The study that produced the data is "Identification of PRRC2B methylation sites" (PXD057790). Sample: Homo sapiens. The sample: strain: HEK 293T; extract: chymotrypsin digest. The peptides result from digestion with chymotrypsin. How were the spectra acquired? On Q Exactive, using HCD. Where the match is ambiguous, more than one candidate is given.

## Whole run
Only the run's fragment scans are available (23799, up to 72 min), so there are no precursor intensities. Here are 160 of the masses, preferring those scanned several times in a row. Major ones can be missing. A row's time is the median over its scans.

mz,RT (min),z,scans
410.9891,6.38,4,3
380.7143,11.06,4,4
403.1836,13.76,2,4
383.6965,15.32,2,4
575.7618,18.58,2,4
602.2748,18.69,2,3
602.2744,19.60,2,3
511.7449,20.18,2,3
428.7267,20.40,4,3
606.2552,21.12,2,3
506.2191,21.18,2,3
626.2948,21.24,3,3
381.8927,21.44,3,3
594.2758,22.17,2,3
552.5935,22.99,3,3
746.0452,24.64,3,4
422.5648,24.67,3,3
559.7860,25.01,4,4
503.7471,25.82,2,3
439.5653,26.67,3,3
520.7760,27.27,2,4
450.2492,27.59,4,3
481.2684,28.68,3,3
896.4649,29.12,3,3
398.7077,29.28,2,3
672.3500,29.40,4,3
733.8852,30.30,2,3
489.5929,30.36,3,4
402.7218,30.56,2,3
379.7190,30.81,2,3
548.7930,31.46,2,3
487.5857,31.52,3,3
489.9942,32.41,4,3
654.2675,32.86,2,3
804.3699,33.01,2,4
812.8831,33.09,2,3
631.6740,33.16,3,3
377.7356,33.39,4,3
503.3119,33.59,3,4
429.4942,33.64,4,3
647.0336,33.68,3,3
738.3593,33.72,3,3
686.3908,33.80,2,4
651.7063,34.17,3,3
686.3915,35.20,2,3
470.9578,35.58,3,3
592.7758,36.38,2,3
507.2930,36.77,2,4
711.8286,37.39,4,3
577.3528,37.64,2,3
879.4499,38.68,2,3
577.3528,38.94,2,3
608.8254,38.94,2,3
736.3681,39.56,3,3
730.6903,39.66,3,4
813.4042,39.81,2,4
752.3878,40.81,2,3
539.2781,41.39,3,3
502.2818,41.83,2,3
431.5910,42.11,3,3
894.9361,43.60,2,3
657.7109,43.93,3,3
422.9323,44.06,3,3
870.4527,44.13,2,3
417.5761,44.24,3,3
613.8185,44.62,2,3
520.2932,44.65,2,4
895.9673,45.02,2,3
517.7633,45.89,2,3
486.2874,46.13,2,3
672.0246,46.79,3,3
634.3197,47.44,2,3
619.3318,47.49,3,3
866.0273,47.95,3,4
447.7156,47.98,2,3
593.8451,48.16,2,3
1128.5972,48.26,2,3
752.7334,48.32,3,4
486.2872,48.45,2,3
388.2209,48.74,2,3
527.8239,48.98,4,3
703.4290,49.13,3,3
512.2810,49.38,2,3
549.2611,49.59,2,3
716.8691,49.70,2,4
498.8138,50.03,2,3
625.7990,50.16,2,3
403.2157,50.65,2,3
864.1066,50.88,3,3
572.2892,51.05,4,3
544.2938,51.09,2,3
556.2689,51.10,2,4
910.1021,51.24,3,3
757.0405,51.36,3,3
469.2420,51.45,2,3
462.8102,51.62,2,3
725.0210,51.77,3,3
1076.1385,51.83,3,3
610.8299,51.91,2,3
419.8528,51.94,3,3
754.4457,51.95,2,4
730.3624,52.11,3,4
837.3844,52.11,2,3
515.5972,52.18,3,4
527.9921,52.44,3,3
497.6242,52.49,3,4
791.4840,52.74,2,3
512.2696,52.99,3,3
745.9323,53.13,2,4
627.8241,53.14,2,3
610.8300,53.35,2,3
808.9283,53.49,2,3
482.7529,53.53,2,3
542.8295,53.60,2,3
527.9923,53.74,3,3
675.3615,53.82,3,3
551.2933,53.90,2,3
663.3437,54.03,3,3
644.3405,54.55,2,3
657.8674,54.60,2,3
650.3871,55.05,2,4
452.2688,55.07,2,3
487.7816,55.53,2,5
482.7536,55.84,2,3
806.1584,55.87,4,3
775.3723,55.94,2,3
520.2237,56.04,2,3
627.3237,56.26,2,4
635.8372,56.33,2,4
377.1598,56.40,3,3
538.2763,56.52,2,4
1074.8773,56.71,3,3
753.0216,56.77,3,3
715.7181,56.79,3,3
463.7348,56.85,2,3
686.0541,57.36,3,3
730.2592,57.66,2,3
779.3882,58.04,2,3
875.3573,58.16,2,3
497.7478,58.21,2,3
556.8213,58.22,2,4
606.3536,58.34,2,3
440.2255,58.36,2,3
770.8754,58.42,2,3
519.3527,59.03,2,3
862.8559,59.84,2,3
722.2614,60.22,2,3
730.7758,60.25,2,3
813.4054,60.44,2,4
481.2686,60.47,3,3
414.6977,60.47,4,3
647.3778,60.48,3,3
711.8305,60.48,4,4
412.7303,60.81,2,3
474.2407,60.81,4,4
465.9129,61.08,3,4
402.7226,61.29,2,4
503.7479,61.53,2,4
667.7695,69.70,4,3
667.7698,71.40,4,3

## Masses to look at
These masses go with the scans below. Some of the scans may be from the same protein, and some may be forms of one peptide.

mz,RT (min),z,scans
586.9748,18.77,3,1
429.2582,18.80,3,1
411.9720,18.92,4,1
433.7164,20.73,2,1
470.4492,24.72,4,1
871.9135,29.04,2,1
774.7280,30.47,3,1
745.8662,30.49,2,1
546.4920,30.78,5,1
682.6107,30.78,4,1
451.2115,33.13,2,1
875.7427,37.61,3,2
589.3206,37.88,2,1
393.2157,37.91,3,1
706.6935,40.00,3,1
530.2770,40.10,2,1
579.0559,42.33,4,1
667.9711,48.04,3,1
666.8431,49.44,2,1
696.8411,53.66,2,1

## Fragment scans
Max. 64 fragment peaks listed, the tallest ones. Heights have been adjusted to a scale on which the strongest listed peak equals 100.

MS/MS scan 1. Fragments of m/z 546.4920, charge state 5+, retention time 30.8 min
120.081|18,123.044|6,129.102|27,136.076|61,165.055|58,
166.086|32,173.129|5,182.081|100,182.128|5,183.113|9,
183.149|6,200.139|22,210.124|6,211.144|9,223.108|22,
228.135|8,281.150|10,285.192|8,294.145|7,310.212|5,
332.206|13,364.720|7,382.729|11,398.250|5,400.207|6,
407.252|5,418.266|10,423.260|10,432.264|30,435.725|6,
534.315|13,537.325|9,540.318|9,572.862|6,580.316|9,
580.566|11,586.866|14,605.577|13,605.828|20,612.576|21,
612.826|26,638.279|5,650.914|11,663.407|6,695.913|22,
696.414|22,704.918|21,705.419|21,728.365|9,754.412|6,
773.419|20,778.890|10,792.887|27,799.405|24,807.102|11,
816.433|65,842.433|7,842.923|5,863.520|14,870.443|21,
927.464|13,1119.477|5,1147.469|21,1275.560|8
ID: RIHAGKTVPIVKGGEATRMEEGEVY as its M+1 isotope, very likely
Annotated peaks: 136.08 (imm(Y)), 182.08 (y1), 281.15 (y2), 285.19 (VKG internal), 310.21 (VPI internal), 332.21 (b6 2+), 382.73 (b7 2+), 407.25 (b3), 423.26 (b8-H2O 2+), 432.26 (b8 2+), 586.87 (b11 2+), 650.91 (b12 2+), 663.41 (b6), 754.41 (b21 3+), 773.42 (b22 3+), 816.43 (b23 3+), 863.52 (b8)

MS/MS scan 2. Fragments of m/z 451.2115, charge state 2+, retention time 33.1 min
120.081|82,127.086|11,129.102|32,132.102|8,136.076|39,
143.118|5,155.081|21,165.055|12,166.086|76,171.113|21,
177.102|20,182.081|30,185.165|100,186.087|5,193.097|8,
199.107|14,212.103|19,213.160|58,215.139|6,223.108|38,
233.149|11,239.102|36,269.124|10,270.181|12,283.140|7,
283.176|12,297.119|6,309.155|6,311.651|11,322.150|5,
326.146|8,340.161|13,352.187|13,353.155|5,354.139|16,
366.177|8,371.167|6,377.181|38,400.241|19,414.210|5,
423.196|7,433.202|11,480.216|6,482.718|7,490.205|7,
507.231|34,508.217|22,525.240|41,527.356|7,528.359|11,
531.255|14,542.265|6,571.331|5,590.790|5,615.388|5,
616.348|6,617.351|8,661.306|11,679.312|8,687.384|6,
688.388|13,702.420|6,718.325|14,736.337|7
ID: QGAGGPGPGGF, near certain
Annotated peaks: 120.08 (imm(F)), 166.09 (y1), 186.09 (b2), 212.10 (GGP internal), 223.11 (y2), 269.12 (GGPG internal), 283.14 (AGGP internal), 297.12 (b4-NH3), 309.16 (GPGP internal), 353.16 (b5-H2O), 354.14 (b5-NH3), 366.18 (PGPGG internal), 371.17 (b5), 377.18 (y4), 507.23 (b7-H2O), 508.22 (b7-NH3), 525.24 (b7), 531.26 (y6), 661.31 (b9-H2O), 679.31 (b9), 718.33 (b10-H2O), 736.34 (b10)

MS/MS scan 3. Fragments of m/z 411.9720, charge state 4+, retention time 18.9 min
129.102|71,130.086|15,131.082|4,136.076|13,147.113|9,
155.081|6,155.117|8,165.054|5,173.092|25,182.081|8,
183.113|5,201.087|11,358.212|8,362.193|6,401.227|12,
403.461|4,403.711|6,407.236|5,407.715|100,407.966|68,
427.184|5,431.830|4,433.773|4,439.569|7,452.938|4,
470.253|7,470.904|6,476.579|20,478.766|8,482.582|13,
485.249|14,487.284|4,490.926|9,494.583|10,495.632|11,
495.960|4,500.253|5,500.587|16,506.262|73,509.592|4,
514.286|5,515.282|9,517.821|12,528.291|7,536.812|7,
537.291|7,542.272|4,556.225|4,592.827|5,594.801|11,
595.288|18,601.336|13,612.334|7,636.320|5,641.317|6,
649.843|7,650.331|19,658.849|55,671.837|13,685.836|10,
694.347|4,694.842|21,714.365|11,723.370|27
ID: KAEDEVQRERVSAK, near certain
Annotated peaks: 129.10 (y1-H2O), 130.09 (y1-NH3), 147.11 (y1), 173.09 (AE-CO internal), 183.11 (b2-NH3), 201.09 (AE internal), 358.21 (y9 3+), 401.23 (y10 3+), 407.72 (precursor-NH3 4+), 407.97 (precursor-NH3 4+ isotope), 427.18 (b4-NH3), 439.57 (y11 3+), 476.58 (b12 3+), 478.77 (y8-NH3 2+), 482.58 (y12 3+), 487.28 (y8 2+), 500.25 (b13 3+), 506.26 (y13 3+), 536.81 (y9 2+), 556.23 (b5-NH3), 592.83 (y10-NH3 2+), 601.34 (y10 2+), 649.84 (y11-H2O 2+), 650.33 (y11-NH3 2+), 658.85 (y11 2+), 714.37 (b12 2+), 723.37 (y12 2+)

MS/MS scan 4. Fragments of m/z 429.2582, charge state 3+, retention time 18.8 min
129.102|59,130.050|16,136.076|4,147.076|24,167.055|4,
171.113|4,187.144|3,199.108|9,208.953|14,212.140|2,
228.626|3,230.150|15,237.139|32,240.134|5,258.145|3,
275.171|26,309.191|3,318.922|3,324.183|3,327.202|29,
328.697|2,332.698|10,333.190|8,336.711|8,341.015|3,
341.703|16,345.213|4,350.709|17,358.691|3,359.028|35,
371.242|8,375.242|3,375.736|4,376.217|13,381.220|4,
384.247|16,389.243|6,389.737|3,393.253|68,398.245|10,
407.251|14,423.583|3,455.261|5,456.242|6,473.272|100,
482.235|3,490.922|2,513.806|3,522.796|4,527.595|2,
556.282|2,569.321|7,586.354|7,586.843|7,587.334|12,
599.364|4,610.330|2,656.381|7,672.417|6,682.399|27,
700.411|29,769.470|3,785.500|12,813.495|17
ID: IKRNSTIPTKQ, near certain
Annotated peaks: 130.05 (y1-NH3), 147.08 (y1), 171.11 (PT-CO internal), 199.11 (PT internal), 212.14 (TK-H2O internal), 228.63 (y4-NH3 2+), 230.15 (TK internal), 237.14 (y4 2+), 258.15 (y2-NH3), 275.17 (y2), 309.19 (PTK-H2O internal), 327.20 (PTK internal), 341.70 (b6-H2O 2+), 350.71 (b6 2+), 376.22 (y3), 398.25 (b7-H2O 2+), 407.25 (b7 2+), 423.58 (precursor-NH3 3+), 455.26 (y4-H2O), 456.24 (y4-NH3), 473.27 (y4), 522.80 (y9 2+), 586.35 (y5), 586.84 (y10 2+), 599.36 (b5), 672.42 (a6), 682.40 (b6-H2O), 700.41 (b6), 785.50 (a7), 813.50 (b7)

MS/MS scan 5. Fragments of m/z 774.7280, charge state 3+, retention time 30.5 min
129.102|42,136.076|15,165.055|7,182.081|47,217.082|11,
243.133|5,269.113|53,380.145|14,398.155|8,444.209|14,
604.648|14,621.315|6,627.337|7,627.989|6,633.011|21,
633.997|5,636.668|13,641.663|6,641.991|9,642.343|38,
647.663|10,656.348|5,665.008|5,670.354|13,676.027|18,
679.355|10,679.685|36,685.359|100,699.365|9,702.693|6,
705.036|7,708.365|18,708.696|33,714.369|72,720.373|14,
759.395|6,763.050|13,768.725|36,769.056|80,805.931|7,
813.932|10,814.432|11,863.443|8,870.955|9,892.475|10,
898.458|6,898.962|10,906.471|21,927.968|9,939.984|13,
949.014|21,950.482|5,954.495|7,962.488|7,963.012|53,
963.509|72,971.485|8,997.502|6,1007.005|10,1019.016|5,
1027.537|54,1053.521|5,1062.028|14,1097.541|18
Relative to scan 3, the neutral mass is about 677.30 Da heavier. Recurring here: that scan's b12 2+. Shifted by that mass, divided by the ion's charge: that scan's y10 2+ to 939.98 (y16 2+ here), y11 2+ to 997.50 (y17 2+ here), y12 2+ to 1062.03 (y18 2+ here).
ID: KAEDEVQRERVSAKNALESY, near certain
Annotated peaks: 136.08 (imm(Y)), 182.08 (y1), 217.08 (ES internal), 243.13 (LE internal), 269.11 (y2), 380.15 (y3-H2O), 398.16 (y3), 444.21 (b4), 621.32 (b10 2+), 714.37 (b12 2+), 768.73 (precursor-H2O 3+), 769.06 (precursor-NH3 3+), 813.93 (b14 2+), 814.43 (b14 2+ isotope), 870.96 (b15 2+), 906.47 (b16 2+), 939.98 (y16 2+), 954.50 (b17-NH3 2+), 963.01 (b17 2+), 963.51 (b17 2+ isotope), 997.50 (y17 2+), 1019.02 (b18-NH3 2+), 1027.54 (b18 2+), 1062.03 (y18 2+), 1097.54 (y19 2+)

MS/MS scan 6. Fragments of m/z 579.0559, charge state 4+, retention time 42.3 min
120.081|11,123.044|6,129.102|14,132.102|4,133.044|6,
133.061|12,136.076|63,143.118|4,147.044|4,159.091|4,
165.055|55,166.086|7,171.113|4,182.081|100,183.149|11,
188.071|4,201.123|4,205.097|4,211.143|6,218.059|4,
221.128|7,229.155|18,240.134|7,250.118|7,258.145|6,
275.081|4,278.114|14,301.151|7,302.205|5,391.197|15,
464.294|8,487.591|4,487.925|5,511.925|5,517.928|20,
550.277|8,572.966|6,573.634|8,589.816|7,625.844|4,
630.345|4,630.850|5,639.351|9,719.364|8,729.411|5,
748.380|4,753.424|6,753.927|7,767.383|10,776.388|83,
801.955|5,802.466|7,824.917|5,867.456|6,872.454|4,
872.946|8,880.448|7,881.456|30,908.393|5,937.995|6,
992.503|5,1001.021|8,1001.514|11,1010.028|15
ID: EHKRKELEQVC(+57.02)NPIISGLY, near certain
Annotated peaks: 133.04 (imm(C(cam))), 136.08 (imm(Y)), 143.12 (GL-CO internal), 171.11 (GL internal), 182.08 (y1), 183.15 (PI-CO internal), 201.12 (IS internal), 211.14 (PI internal), 240.13 (KE-H2O internal), 258.15 (KE internal), 275.08 (C(+57.02)N internal), 517.93 (b12 3+), 550.28 (b13 3+), 589.82 (b9 2+), 630.35 (b10-H2O 2+), 630.85 (b10-H2O 2+ isotope), 639.35 (b10 2+), 719.36 (b11 2+), 767.38 (b12-H2O 2+), 776.39 (b12 2+), 824.92 (b13 2+), 872.45 (b14-H2O 2+), 872.95 (b14-NH3 2+), 881.46 (b14 2+), 938.00 (b15 2+), 1001.02 (b17-H2O 2+), 1001.51 (b17-NH3 2+), 1010.03 (b17 2+)

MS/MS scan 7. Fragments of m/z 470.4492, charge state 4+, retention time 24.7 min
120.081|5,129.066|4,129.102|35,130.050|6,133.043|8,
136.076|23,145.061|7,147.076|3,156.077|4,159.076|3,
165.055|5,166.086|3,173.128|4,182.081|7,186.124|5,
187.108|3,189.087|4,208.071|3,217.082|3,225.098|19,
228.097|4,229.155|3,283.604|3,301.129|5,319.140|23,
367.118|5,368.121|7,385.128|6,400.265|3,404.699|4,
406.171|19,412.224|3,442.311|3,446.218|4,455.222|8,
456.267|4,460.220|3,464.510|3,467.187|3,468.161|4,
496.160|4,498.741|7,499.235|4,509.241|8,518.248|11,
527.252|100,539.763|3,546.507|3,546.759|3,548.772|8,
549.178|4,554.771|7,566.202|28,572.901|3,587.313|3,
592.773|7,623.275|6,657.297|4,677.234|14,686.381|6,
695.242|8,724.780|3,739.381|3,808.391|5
ID: GSTGKGVVHDDMEC(+57.02)SHY, near certain
Annotated peaks: 133.04 (imm(C(cam))), 136.08 (imm(Y)), 145.06 (b2), 159.08 (TG internal), 182.08 (y1), 186.12 (GK internal), 189.09 (ST internal), 225.10 (SH internal), 228.10 (b3-H2O), 283.60 (y4 2+), 301.13 (y2-H2O), 319.14 (y2), 367.12 (C(+57.02)SH-H2O internal), 368.12 (HDD internal), 385.13 (C(+57.02)SH internal), 406.17 (y3), 412.22 (b9 2+), 467.19 (VHDD internal), 518.25 (b11-H2O 2+), 527.25 (b11 2+), 566.20 (y4), 587.31 (b7), 592.77 (b12 2+), 657.30 (b13 2+), 677.23 (y5-H2O), 686.38 (b8), 695.24 (y5), 724.78 (y12 2+)

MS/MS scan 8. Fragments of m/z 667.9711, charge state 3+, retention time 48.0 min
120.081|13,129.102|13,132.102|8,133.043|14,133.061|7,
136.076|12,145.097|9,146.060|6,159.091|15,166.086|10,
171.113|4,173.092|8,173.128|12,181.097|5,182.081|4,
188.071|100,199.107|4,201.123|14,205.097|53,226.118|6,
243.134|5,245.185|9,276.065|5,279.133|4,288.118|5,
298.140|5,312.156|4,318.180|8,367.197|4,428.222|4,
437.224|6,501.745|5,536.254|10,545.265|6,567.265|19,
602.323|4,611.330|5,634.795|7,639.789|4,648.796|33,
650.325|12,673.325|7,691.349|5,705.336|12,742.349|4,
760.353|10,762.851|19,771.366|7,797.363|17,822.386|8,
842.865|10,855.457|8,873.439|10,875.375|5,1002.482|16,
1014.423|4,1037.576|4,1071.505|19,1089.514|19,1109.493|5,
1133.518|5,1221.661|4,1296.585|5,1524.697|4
ID: TADKPHPQEEYLDC(+57.02)LW, near certain
Annotated peaks: 133.04 (imm(C(cam))), 136.08 (imm(Y)), 145.10 (a2), 159.09 (imm(W)), 173.09 (b2), 205.10 (y1), 288.12 (b3), 318.18 (y2), 567.27 (b10 2+), 639.79 (b11-H2O 2+), 648.80 (b11 2+), 650.33 (b6), 705.34 (b12 2+), 760.35 (PQEEYL internal), 762.85 (b13 2+), 842.87 (b14 2+), 1133.52 (b10), 1296.59 (b11), 1524.70 (b13)

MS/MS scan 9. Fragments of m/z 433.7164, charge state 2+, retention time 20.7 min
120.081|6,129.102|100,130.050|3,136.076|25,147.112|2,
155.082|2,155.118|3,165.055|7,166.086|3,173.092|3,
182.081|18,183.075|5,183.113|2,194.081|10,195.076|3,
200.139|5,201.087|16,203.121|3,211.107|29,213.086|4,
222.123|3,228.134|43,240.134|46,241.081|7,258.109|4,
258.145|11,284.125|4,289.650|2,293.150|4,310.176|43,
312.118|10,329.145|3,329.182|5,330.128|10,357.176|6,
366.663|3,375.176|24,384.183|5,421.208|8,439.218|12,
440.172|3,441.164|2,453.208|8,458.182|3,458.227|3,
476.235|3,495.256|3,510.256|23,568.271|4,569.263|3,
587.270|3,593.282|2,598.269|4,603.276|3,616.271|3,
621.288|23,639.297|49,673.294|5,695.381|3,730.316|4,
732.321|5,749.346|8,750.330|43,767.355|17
ID: VQEAEKY, near certain
Annotated peaks: 136.08 (imm(Y)), 173.09 (EA-CO internal), 182.08 (y1), 183.08 (EA-H2O internal), 200.14 (a2), 201.09 (EA internal), 211.11 (b2-NH3), 228.13 (b2), 240.13 (EK-H2O internal), 258.11 (QE internal), 258.15 (EK internal), 293.15 (y2-NH3), 310.18 (y2), 312.12 (EAE-H2O internal), 329.15 (QEA internal), 329.18 (a3), 330.13 (EAE internal), 357.18 (b3), 375.18 (y6-H2O 2+), 384.18 (y6 2+), 421.21 (y3-H2O), 439.22 (y3), 458.23 (EAEK internal), 510.26 (y4), 621.29 (y5-H2O), 639.30 (y5), 749.35 (y6-H2O), 750.33 (y6-NH3), 767.36 (y6)

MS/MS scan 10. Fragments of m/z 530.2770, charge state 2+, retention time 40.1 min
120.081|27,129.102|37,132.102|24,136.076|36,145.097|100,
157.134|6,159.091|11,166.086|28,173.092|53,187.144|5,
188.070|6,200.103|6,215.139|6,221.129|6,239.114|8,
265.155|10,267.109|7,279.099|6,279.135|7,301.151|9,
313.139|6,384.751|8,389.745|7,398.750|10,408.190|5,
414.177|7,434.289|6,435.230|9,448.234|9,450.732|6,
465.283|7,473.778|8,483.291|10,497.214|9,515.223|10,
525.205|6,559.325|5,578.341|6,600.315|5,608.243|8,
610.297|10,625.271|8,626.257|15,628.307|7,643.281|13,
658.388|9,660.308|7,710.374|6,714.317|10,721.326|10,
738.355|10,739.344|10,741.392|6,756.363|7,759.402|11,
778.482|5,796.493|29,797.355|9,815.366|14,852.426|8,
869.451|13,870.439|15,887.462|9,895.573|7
ID: TAQFEHTIL, near certain
Annotated peaks: 120.08 (imm(F)), 132.10 (y1), 145.10 (a2), 173.09 (b2), 187.14 (TI-CO internal), 200.10 (AQ internal), 215.14 (TI internal), 239.11 (HT internal), 267.11 (EH internal), 301.15 (b3), 408.19 (b7 2+), 414.18 (FEH internal), 435.23 (y7-H2O 2+), 465.28 (y4-H2O), 483.29 (y4), 515.22 (FEHT internal), 714.32 (b6), 741.39 (y6-H2O), 759.40 (y6), 797.36 (b7-H2O), 815.37 (b7), 869.45 (y7-H2O), 870.44 (y7-NH3), 887.46 (y7)

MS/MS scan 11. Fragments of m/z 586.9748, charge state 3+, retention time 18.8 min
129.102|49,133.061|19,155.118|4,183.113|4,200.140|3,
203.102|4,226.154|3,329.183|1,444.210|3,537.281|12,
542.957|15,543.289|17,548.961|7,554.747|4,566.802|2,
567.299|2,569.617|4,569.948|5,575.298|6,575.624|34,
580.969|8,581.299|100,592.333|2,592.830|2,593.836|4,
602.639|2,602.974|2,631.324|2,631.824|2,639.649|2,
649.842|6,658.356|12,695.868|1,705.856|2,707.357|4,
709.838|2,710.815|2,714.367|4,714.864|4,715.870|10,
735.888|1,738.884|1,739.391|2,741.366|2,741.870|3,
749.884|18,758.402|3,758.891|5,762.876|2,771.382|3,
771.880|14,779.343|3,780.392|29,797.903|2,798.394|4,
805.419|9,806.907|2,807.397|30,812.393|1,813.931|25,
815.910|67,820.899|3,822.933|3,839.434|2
Compared with scan 3, this peptide measures about 114.04 Da heavier. The peaks in common include scan 3's b12 2+. Moved by the same mass, divided by the ion's charge: scan 3's y9 2+ to 593.84 (y10 2+ here), y10 2+ to 658.36 (y11 2+ here), y11 2+ to 715.87 (y12 2+ here), y12 2+ to 780.39 (y13 2+ here).
ID: KAEDEVQRERVSAKN, near certain
Annotated peaks: 133.06 (y1), 183.11 (b2-NH3), 200.14 (b2), 329.18 (b3), 444.21 (b4), 580.97 (precursor-H2O 3+), 581.30 (precursor-NH3 3+), 593.84 (y10 2+), 649.84 (y11-NH3 2+), 658.36 (y11 2+), 705.86 (b12-NH3 2+), 707.36 (y12-NH3 2+), 714.37 (b12 2+), 714.86 (b12 2+ isotope), 715.87 (y12 2+), 741.37 (b13-NH3 2+), 741.87 (b13-NH3 2+ isotope), 749.88 (b13 2+), 771.38 (y13-H2O 2+), 771.88 (y13-NH3 2+), 780.39 (y13 2+), 805.42 (b14-NH3 2+), 806.91 (y14-H2O 2+), 807.40 (y14-NH3 2+), 813.93 (b14 2+), 815.91 (y14 2+)

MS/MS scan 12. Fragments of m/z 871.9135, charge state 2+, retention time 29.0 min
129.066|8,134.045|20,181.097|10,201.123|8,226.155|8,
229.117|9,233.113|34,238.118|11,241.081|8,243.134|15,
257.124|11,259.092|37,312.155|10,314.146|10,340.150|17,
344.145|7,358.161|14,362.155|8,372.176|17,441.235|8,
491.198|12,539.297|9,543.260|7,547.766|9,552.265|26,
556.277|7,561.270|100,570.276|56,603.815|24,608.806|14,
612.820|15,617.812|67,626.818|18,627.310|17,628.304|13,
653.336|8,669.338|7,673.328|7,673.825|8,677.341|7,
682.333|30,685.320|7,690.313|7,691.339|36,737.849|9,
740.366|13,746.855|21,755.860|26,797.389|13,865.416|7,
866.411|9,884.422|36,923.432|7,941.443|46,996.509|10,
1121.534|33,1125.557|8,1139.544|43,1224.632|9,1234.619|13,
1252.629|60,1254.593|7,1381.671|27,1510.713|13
ID: GAQGPKGGSGSGPTIEEVD, near certain
Annotated peaks: 129.07 (b2), 134.05 (y1), 201.12 (EV-CO internal), 226.16 (PK internal), 229.12 (EV internal), 233.11 (y2), 241.08 (EE-H2O internal), 243.13 (IE internal), 257.12 (b3), 259.09 (EE internal), 314.15 (b4), 340.15 (EEV-H2O internal), 344.15 (y3-H2O), 358.16 (EEV internal), 362.16 (y3), 372.18 (IEE internal), 441.24 (PTIE internal), 491.20 (y4), 539.30 (b6), 561.27 (b14-H2O 2+), 570.28 (b14 2+), 617.81 (b15-H2O 2+), 626.82 (b15 2+), 653.34 (b8), 682.33 (b16-H2O 2+), 691.34 (b16 2+), 740.37 (b9), 746.86 (b17-H2O 2+), 755.86 (b17 2+), 797.39 (b10), 866.41 (b11-H2O), 884.42 (b11), 923.43 (b12-H2O), 941.44 (b12), 1121.53 (b14-H2O), 1139.54 (b14), 1224.63 (a15), 1234.62 (b15-H2O), 1252.63 (b15), 1381.67 (b16), 1510.71 (b17)

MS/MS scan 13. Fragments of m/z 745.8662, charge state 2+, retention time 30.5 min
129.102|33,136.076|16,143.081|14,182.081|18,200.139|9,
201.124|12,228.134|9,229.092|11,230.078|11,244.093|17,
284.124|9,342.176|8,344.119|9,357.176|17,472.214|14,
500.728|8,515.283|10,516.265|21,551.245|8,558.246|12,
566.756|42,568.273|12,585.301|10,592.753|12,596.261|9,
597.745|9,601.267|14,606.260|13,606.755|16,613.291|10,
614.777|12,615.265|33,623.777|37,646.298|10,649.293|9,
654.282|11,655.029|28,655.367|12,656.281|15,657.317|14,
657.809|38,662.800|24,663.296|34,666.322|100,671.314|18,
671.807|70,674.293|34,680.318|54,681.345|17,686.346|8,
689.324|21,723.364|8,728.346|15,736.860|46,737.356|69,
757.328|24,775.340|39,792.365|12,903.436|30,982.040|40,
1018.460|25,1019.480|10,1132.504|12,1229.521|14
ID: EGERAMTKDNNLL, near certain
Annotated peaks: 200.14 (NL-CO internal), 228.13 (NL internal), 229.09 (NN internal), 230.08 (DN internal), 342.18 (NNL internal), 344.12 (DNN internal), 472.21 (b4), 500.73 (b9-H2O 2+), 558.25 (b10-NH3 2+), 566.76 (b10 2+), 614.78 (b11-H2O 2+), 615.27 (b11-NH3 2+), 623.78 (b11 2+), 646.30 (a6), 656.28 (b6-H2O), 671.31 (b12-H2O 2+), 671.81 (b12-NH3 2+), 674.29 (b6), 680.32 (b12 2+), 681.35 (y12 2+), 736.86 (precursor-H2O 2+), 737.36 (precursor-NH3 2+), 757.33 (b7-H2O), 775.34 (b7), 903.44 (b8), 1018.46 (b9), 1132.50 (b10), 1229.52 (b11-NH3)

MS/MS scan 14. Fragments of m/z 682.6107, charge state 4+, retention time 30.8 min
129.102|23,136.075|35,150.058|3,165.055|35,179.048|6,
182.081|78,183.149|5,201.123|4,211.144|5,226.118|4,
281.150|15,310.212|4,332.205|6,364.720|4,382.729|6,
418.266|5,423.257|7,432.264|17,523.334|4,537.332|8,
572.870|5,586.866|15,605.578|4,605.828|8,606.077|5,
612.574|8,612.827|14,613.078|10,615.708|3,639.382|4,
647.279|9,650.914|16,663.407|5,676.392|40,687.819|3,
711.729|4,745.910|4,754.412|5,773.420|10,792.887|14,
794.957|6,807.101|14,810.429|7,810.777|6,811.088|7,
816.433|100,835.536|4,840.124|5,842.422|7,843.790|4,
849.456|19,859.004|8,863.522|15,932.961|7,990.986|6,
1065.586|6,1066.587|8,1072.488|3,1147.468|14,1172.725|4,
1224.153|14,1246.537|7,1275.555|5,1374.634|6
ID: RIHAGKTVPIVKGGEATRMEEGEVY, very likely
Annotated peaks: 136.08 (imm(Y)), 182.08 (y1), 183.15 (PI-CO internal), 201.12 (TV internal), 211.14 (PI internal), 281.15 (y2), 310.21 (VPI internal), 332.21 (b6 2+), 382.73 (b7 2+), 423.26 (b8-H2O 2+), 432.26 (b8 2+), 537.33 (b10 2+), 586.87 (b11 2+), 650.91 (b12 2+), 663.41 (b6), 754.41 (b21 3+), 773.42 (b22 3+), 816.43 (b23 3+), 849.46 (b24 3+), 863.52 (b8), 932.96 (y17 2+), 1066.59 (b20 2+), 1172.73 (b11), 1224.15 (b23 2+)

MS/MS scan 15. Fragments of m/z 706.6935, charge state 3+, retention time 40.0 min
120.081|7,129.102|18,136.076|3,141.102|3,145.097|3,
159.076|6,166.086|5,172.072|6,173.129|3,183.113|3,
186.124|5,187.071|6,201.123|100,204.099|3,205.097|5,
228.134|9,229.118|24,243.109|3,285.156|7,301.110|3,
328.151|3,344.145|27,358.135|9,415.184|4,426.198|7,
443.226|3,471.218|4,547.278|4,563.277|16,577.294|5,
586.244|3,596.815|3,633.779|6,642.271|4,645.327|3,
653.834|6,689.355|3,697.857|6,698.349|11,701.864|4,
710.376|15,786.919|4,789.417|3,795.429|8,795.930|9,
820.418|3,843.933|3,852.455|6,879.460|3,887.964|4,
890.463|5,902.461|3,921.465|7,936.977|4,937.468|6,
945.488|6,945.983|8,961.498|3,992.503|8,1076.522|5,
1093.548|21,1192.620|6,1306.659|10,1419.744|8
ID: DIDANGILNVTATDKSTGKAN, near certain
Annotated peaks: 159.08 (TG internal), 172.07 (NG internal), 186.12 (GK internal), 187.07 (y2-NH3), 201.12 (a2), 204.10 (y2), 228.13 (LN internal), 229.12 (b2), 243.11 (ANG internal), 285.16 (NGI internal), 344.15 (b3), 358.14 (DANG internal), 415.18 (b4), 547.28 (y11 2+), 577.29 (y6), 586.24 (b6), 596.82 (y12 2+), 645.33 (y13-NH3 2+), 653.83 (y13 2+), 701.86 (y14-NH3 2+), 710.38 (y14 2+), 786.92 (y16-NH3 2+), 795.43 (y16 2+), 795.93 (y16 2+ isotope), 820.42 (y8), 843.93 (y17-NH3 2+), 852.46 (y17 2+), 879.46 (y18-NH3 2+), 887.96 (y18 2+), 921.47 (y9), 936.98 (y19-NH3 2+), 945.49 (y19 2+), 945.98 (y19 2+ isotope), 992.50 (y10), 1076.52 (y11-NH3), 1093.55 (y11), 1192.62 (y12), 1306.66 (y13), 1419.74 (y14)

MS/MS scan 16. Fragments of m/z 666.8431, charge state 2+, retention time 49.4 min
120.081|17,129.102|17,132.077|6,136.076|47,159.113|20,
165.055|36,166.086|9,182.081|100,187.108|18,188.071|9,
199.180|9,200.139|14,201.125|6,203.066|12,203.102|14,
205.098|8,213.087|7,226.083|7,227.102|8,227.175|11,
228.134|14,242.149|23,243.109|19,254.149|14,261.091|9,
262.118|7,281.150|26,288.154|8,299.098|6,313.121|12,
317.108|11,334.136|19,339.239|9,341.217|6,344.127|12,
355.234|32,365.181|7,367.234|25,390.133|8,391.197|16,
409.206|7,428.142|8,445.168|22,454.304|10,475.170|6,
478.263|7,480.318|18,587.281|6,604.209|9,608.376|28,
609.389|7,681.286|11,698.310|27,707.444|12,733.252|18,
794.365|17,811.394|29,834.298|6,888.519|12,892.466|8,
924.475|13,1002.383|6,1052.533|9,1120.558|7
ID: SDNQPGVLIQVY, near certain
Annotated peaks: 136.08 (imm(Y)), 182.08 (y1), 203.07 (b2), 254.15 (PGV internal), 281.15 (y2), 299.10 (b3-H2O), 317.11 (b3), 341.22 (IQV internal), 355.23 (LIQ internal), 367.23 (PGVL internal), 391.20 (y3-H2O), 409.21 (y3), 428.14 (b4-NH3), 445.17 (b4), 454.30 (VLIQ internal), 480.32 (PGVLI internal), 608.38 (PGVLIQ internal), 681.29 (b7-NH3), 698.31 (b7), 794.37 (b8-NH3), 811.39 (b8), 888.52 (y8), 924.48 (b9), 1052.53 (b10)

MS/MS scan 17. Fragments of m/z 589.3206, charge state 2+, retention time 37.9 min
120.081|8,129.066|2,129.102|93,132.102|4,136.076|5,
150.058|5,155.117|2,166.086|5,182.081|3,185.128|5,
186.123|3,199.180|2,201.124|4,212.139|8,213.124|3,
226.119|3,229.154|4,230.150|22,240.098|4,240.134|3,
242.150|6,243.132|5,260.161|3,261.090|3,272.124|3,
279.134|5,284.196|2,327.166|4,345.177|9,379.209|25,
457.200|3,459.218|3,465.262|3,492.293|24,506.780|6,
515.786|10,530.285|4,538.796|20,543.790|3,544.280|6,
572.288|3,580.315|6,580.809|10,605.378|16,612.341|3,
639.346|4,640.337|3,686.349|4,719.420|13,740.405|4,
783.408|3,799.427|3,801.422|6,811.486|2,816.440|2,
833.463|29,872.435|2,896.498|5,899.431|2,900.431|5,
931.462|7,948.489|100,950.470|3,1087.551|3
ID: TKDNNLLGRF, near certain
Annotated peaks: 120.08 (imm(F)), 166.09 (y1), 212.14 (b2-H2O), 213.12 (b2-NH3), 230.15 (b2), 284.20 (LLG internal), 327.17 (b3-H2O), 345.18 (b3), 379.21 (y3), 459.22 (b4), 492.29 (y4), 506.78 (b9 2+), 530.29 (y9-NH3 2+), 538.80 (y9 2+), 580.32 (precursor-H2O 2+), 580.81 (precursor-NH3 2+), 605.38 (y5), 686.35 (b6), 719.42 (y6), 799.43 (b7), 816.44 (y7-NH3), 833.46 (y7), 931.46 (y8-NH3), 948.49 (y8)

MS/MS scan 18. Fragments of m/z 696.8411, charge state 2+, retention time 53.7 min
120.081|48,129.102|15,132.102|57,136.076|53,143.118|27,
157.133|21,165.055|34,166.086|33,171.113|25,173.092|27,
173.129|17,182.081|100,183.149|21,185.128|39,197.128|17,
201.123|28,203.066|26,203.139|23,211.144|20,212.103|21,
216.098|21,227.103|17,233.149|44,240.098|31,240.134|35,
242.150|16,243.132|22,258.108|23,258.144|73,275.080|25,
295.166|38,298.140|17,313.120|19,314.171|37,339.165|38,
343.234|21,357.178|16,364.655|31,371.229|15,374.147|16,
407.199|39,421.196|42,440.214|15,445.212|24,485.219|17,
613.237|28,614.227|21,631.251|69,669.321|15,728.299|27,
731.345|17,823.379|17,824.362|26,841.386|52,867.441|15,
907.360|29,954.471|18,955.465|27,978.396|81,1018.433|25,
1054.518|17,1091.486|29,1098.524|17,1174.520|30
ID: EQVC(+57.02)NPIISGLY, very likely
Annotated peaks: 136.08 (imm(Y)), 182.08 (y1), 240.10 (b2-H2O), 240.13 (ISG-H2O internal), 258.11 (b2), 258.14 (ISG internal), 295.17 (y2), 339.17 (b3-H2O), 357.18 (b3), 371.23 (IISG internal), 374.15 (VC(+57.02)N internal), 485.22 (C(+57.02)NPI internal), 613.24 (b5-H2O), 614.23 (b5-NH3), 631.25 (b5), 728.30 (b6), 823.38 (b7-H2O), 824.36 (b7-NH3), 841.39 (b7), 954.47 (b8), 1098.52 (b10)

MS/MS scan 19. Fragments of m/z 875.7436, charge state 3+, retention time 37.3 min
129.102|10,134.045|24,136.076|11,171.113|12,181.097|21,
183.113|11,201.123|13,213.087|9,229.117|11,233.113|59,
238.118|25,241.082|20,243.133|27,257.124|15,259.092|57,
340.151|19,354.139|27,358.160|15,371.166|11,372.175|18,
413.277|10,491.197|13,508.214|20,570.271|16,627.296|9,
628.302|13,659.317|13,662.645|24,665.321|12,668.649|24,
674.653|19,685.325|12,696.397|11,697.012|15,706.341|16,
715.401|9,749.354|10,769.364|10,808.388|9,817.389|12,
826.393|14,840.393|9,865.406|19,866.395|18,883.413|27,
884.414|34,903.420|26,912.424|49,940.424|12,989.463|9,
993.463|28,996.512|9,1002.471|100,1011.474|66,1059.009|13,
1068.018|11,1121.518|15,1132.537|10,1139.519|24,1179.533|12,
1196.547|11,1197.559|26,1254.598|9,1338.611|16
Against scan 12, this peptide measures about 882.40 Da heavier. The peaks in common include that scan's y1, y2 and y4. Shifted by that mass, divided by the ion's charge: scan 12's b2 to 1011.47 (b13 here), b3 to 1139.52 (b14 here), b4 to 1196.55 (b15 here), b15 2+ to 1068.02 (b26 2+ here), b16 2+ to 1132.54 (b27 2+ here).
ID: QGAGGPGPGGFGAQGPKGGSGSGPTIEEVD, very likely
Annotated peaks: 134.05 (y1), 201.12 (EV-CO internal), 229.12 (EV internal), 233.11 (y2), 241.08 (EE-H2O internal), 243.13 (IE internal), 257.12 (b3), 259.09 (EE internal), 340.15 (EEV-H2O internal), 354.14 (b5-NH3), 358.16 (EEV internal), 371.17 (b5), 372.18 (IEE internal), 491.20 (y4), 508.21 (b7-NH3), 706.34 (y15-H2O 2+), 840.39 (b21 2+), 865.41 (b11-H2O), 883.41 (b11), 903.42 (b23-H2O 2+), 912.42 (b23 2+), 940.42 (b12), 993.46 (b13-H2O), 1002.47 (y22 2+), 1011.47 (b13), 1059.01 (b26-H2O 2+), 1068.02 (b26 2+), 1121.52 (b14-H2O), 1132.54 (b27 2+), 1139.52 (b14), 1179.53 (b15-NH3), 1196.55 (b15)

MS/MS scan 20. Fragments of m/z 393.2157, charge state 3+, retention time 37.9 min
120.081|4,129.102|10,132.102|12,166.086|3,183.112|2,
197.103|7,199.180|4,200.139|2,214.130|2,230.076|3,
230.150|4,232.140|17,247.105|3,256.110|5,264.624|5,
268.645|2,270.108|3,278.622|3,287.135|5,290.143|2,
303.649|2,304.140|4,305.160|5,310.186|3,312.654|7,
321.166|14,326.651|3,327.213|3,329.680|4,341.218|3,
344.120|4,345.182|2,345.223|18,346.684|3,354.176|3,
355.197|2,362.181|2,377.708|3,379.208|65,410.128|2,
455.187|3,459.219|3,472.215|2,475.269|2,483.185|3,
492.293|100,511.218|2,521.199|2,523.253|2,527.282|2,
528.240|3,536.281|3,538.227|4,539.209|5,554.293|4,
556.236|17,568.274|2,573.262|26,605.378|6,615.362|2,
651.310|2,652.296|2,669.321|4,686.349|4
Same neutral mass as scan 17, in a different charge state and at about the same time. Recurring here: that scan's b2, b4, b6, y1, y3, y4 and y5.
ID: TKDNNLLGRF, near certain
Annotated peaks: 120.08 (imm(F)), 166.09 (y1), 214.13 (GR internal), 230.08 (DN internal), 230.15 (b2), 278.62 (b5-NH3 2+), 287.14 (b5 2+), 305.16 (y2-NH3), 327.21 (LGR internal), 341.22 (NLL internal), 344.12 (DNN internal), 362.18 (y3-NH3), 379.21 (y3), 459.22 (b4), 472.22 (KDNN internal), 475.27 (y4-NH3), 492.29 (y4), 556.24 (b5-NH3), 573.26 (b5), 605.38 (y5), 669.32 (b6-NH3), 686.35 (b6)

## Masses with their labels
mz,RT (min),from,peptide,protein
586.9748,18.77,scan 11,KAEDEVQRERVSAKN,HSPA1A
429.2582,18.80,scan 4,IKRNSTIPTKQ,HSPA1A (or a close relative)
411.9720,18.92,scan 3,KAEDEVQRERVSAK,HSPA1A
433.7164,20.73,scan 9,VQEAEKY,HSPA1A (or a close relative)
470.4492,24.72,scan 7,GSTGKGVVHDDMEC(+57.02)SHY,METAP2
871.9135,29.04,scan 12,GAQGPKGGSGSGPTIEEVD,HSPA1A
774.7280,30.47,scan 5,KAEDEVQRERVSAKNALESY,HSPA1A
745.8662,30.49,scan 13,EGERAMTKDNNLL,HSPA1A (or a close relative)
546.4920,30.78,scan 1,RIHAGKTVPIVKGGEATRMEEGEVY as its M+1 isotope,METAP2
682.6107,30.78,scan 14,RIHAGKTVPIVKGGEATRMEEGEVY,METAP2
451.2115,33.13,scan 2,QGAGGPGPGGF,HSPA1A
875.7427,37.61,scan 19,QGAGGPGPGGFGAQGPKGGSGSGPTIEEVD,HSPA1A
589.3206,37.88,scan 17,TKDNNLLGRF,HSPA1A (or a close relative)
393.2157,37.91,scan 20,TKDNNLLGRF,HSPA1A (or a close relative)
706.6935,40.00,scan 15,DIDANGILNVTATDKSTGKAN,HSPA1A
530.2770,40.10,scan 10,TAQFEHTIL,METAP2
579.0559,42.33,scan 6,EHKRKELEQVC(+57.02)NPIISGLY,HSPA1A
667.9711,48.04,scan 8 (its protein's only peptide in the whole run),TADKPHPQEEYLDC(+57.02)LW,NCBP1 (rests on one peptide)
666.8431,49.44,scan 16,SDNQPGVLIQVY,HSPA1A (or a close relative)
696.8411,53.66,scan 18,EQVC(+57.02)NPIISGLY,HSPA1A

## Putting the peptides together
- Scans 1, 7, 10 and 14: 3 peptides of Methionine aminopeptidase 2 (METAP2, P50579). These scans cover residues 337-361, 367-383 and 455-463 of its 478 residues.
- Scans 2, 3, 4, 5, 6, 9, 11, 12, 13, 15, 16, 17, 18, 19 and 20: 14 peptides of Heat shock 70 kDa protein 1A (HSPA1A, P0DMV8). These scans cover residues 414-424, 432-459, 479-499, 519-545 and 593-641 of its 641 residues. 5 of the peptides could also come from a close relative.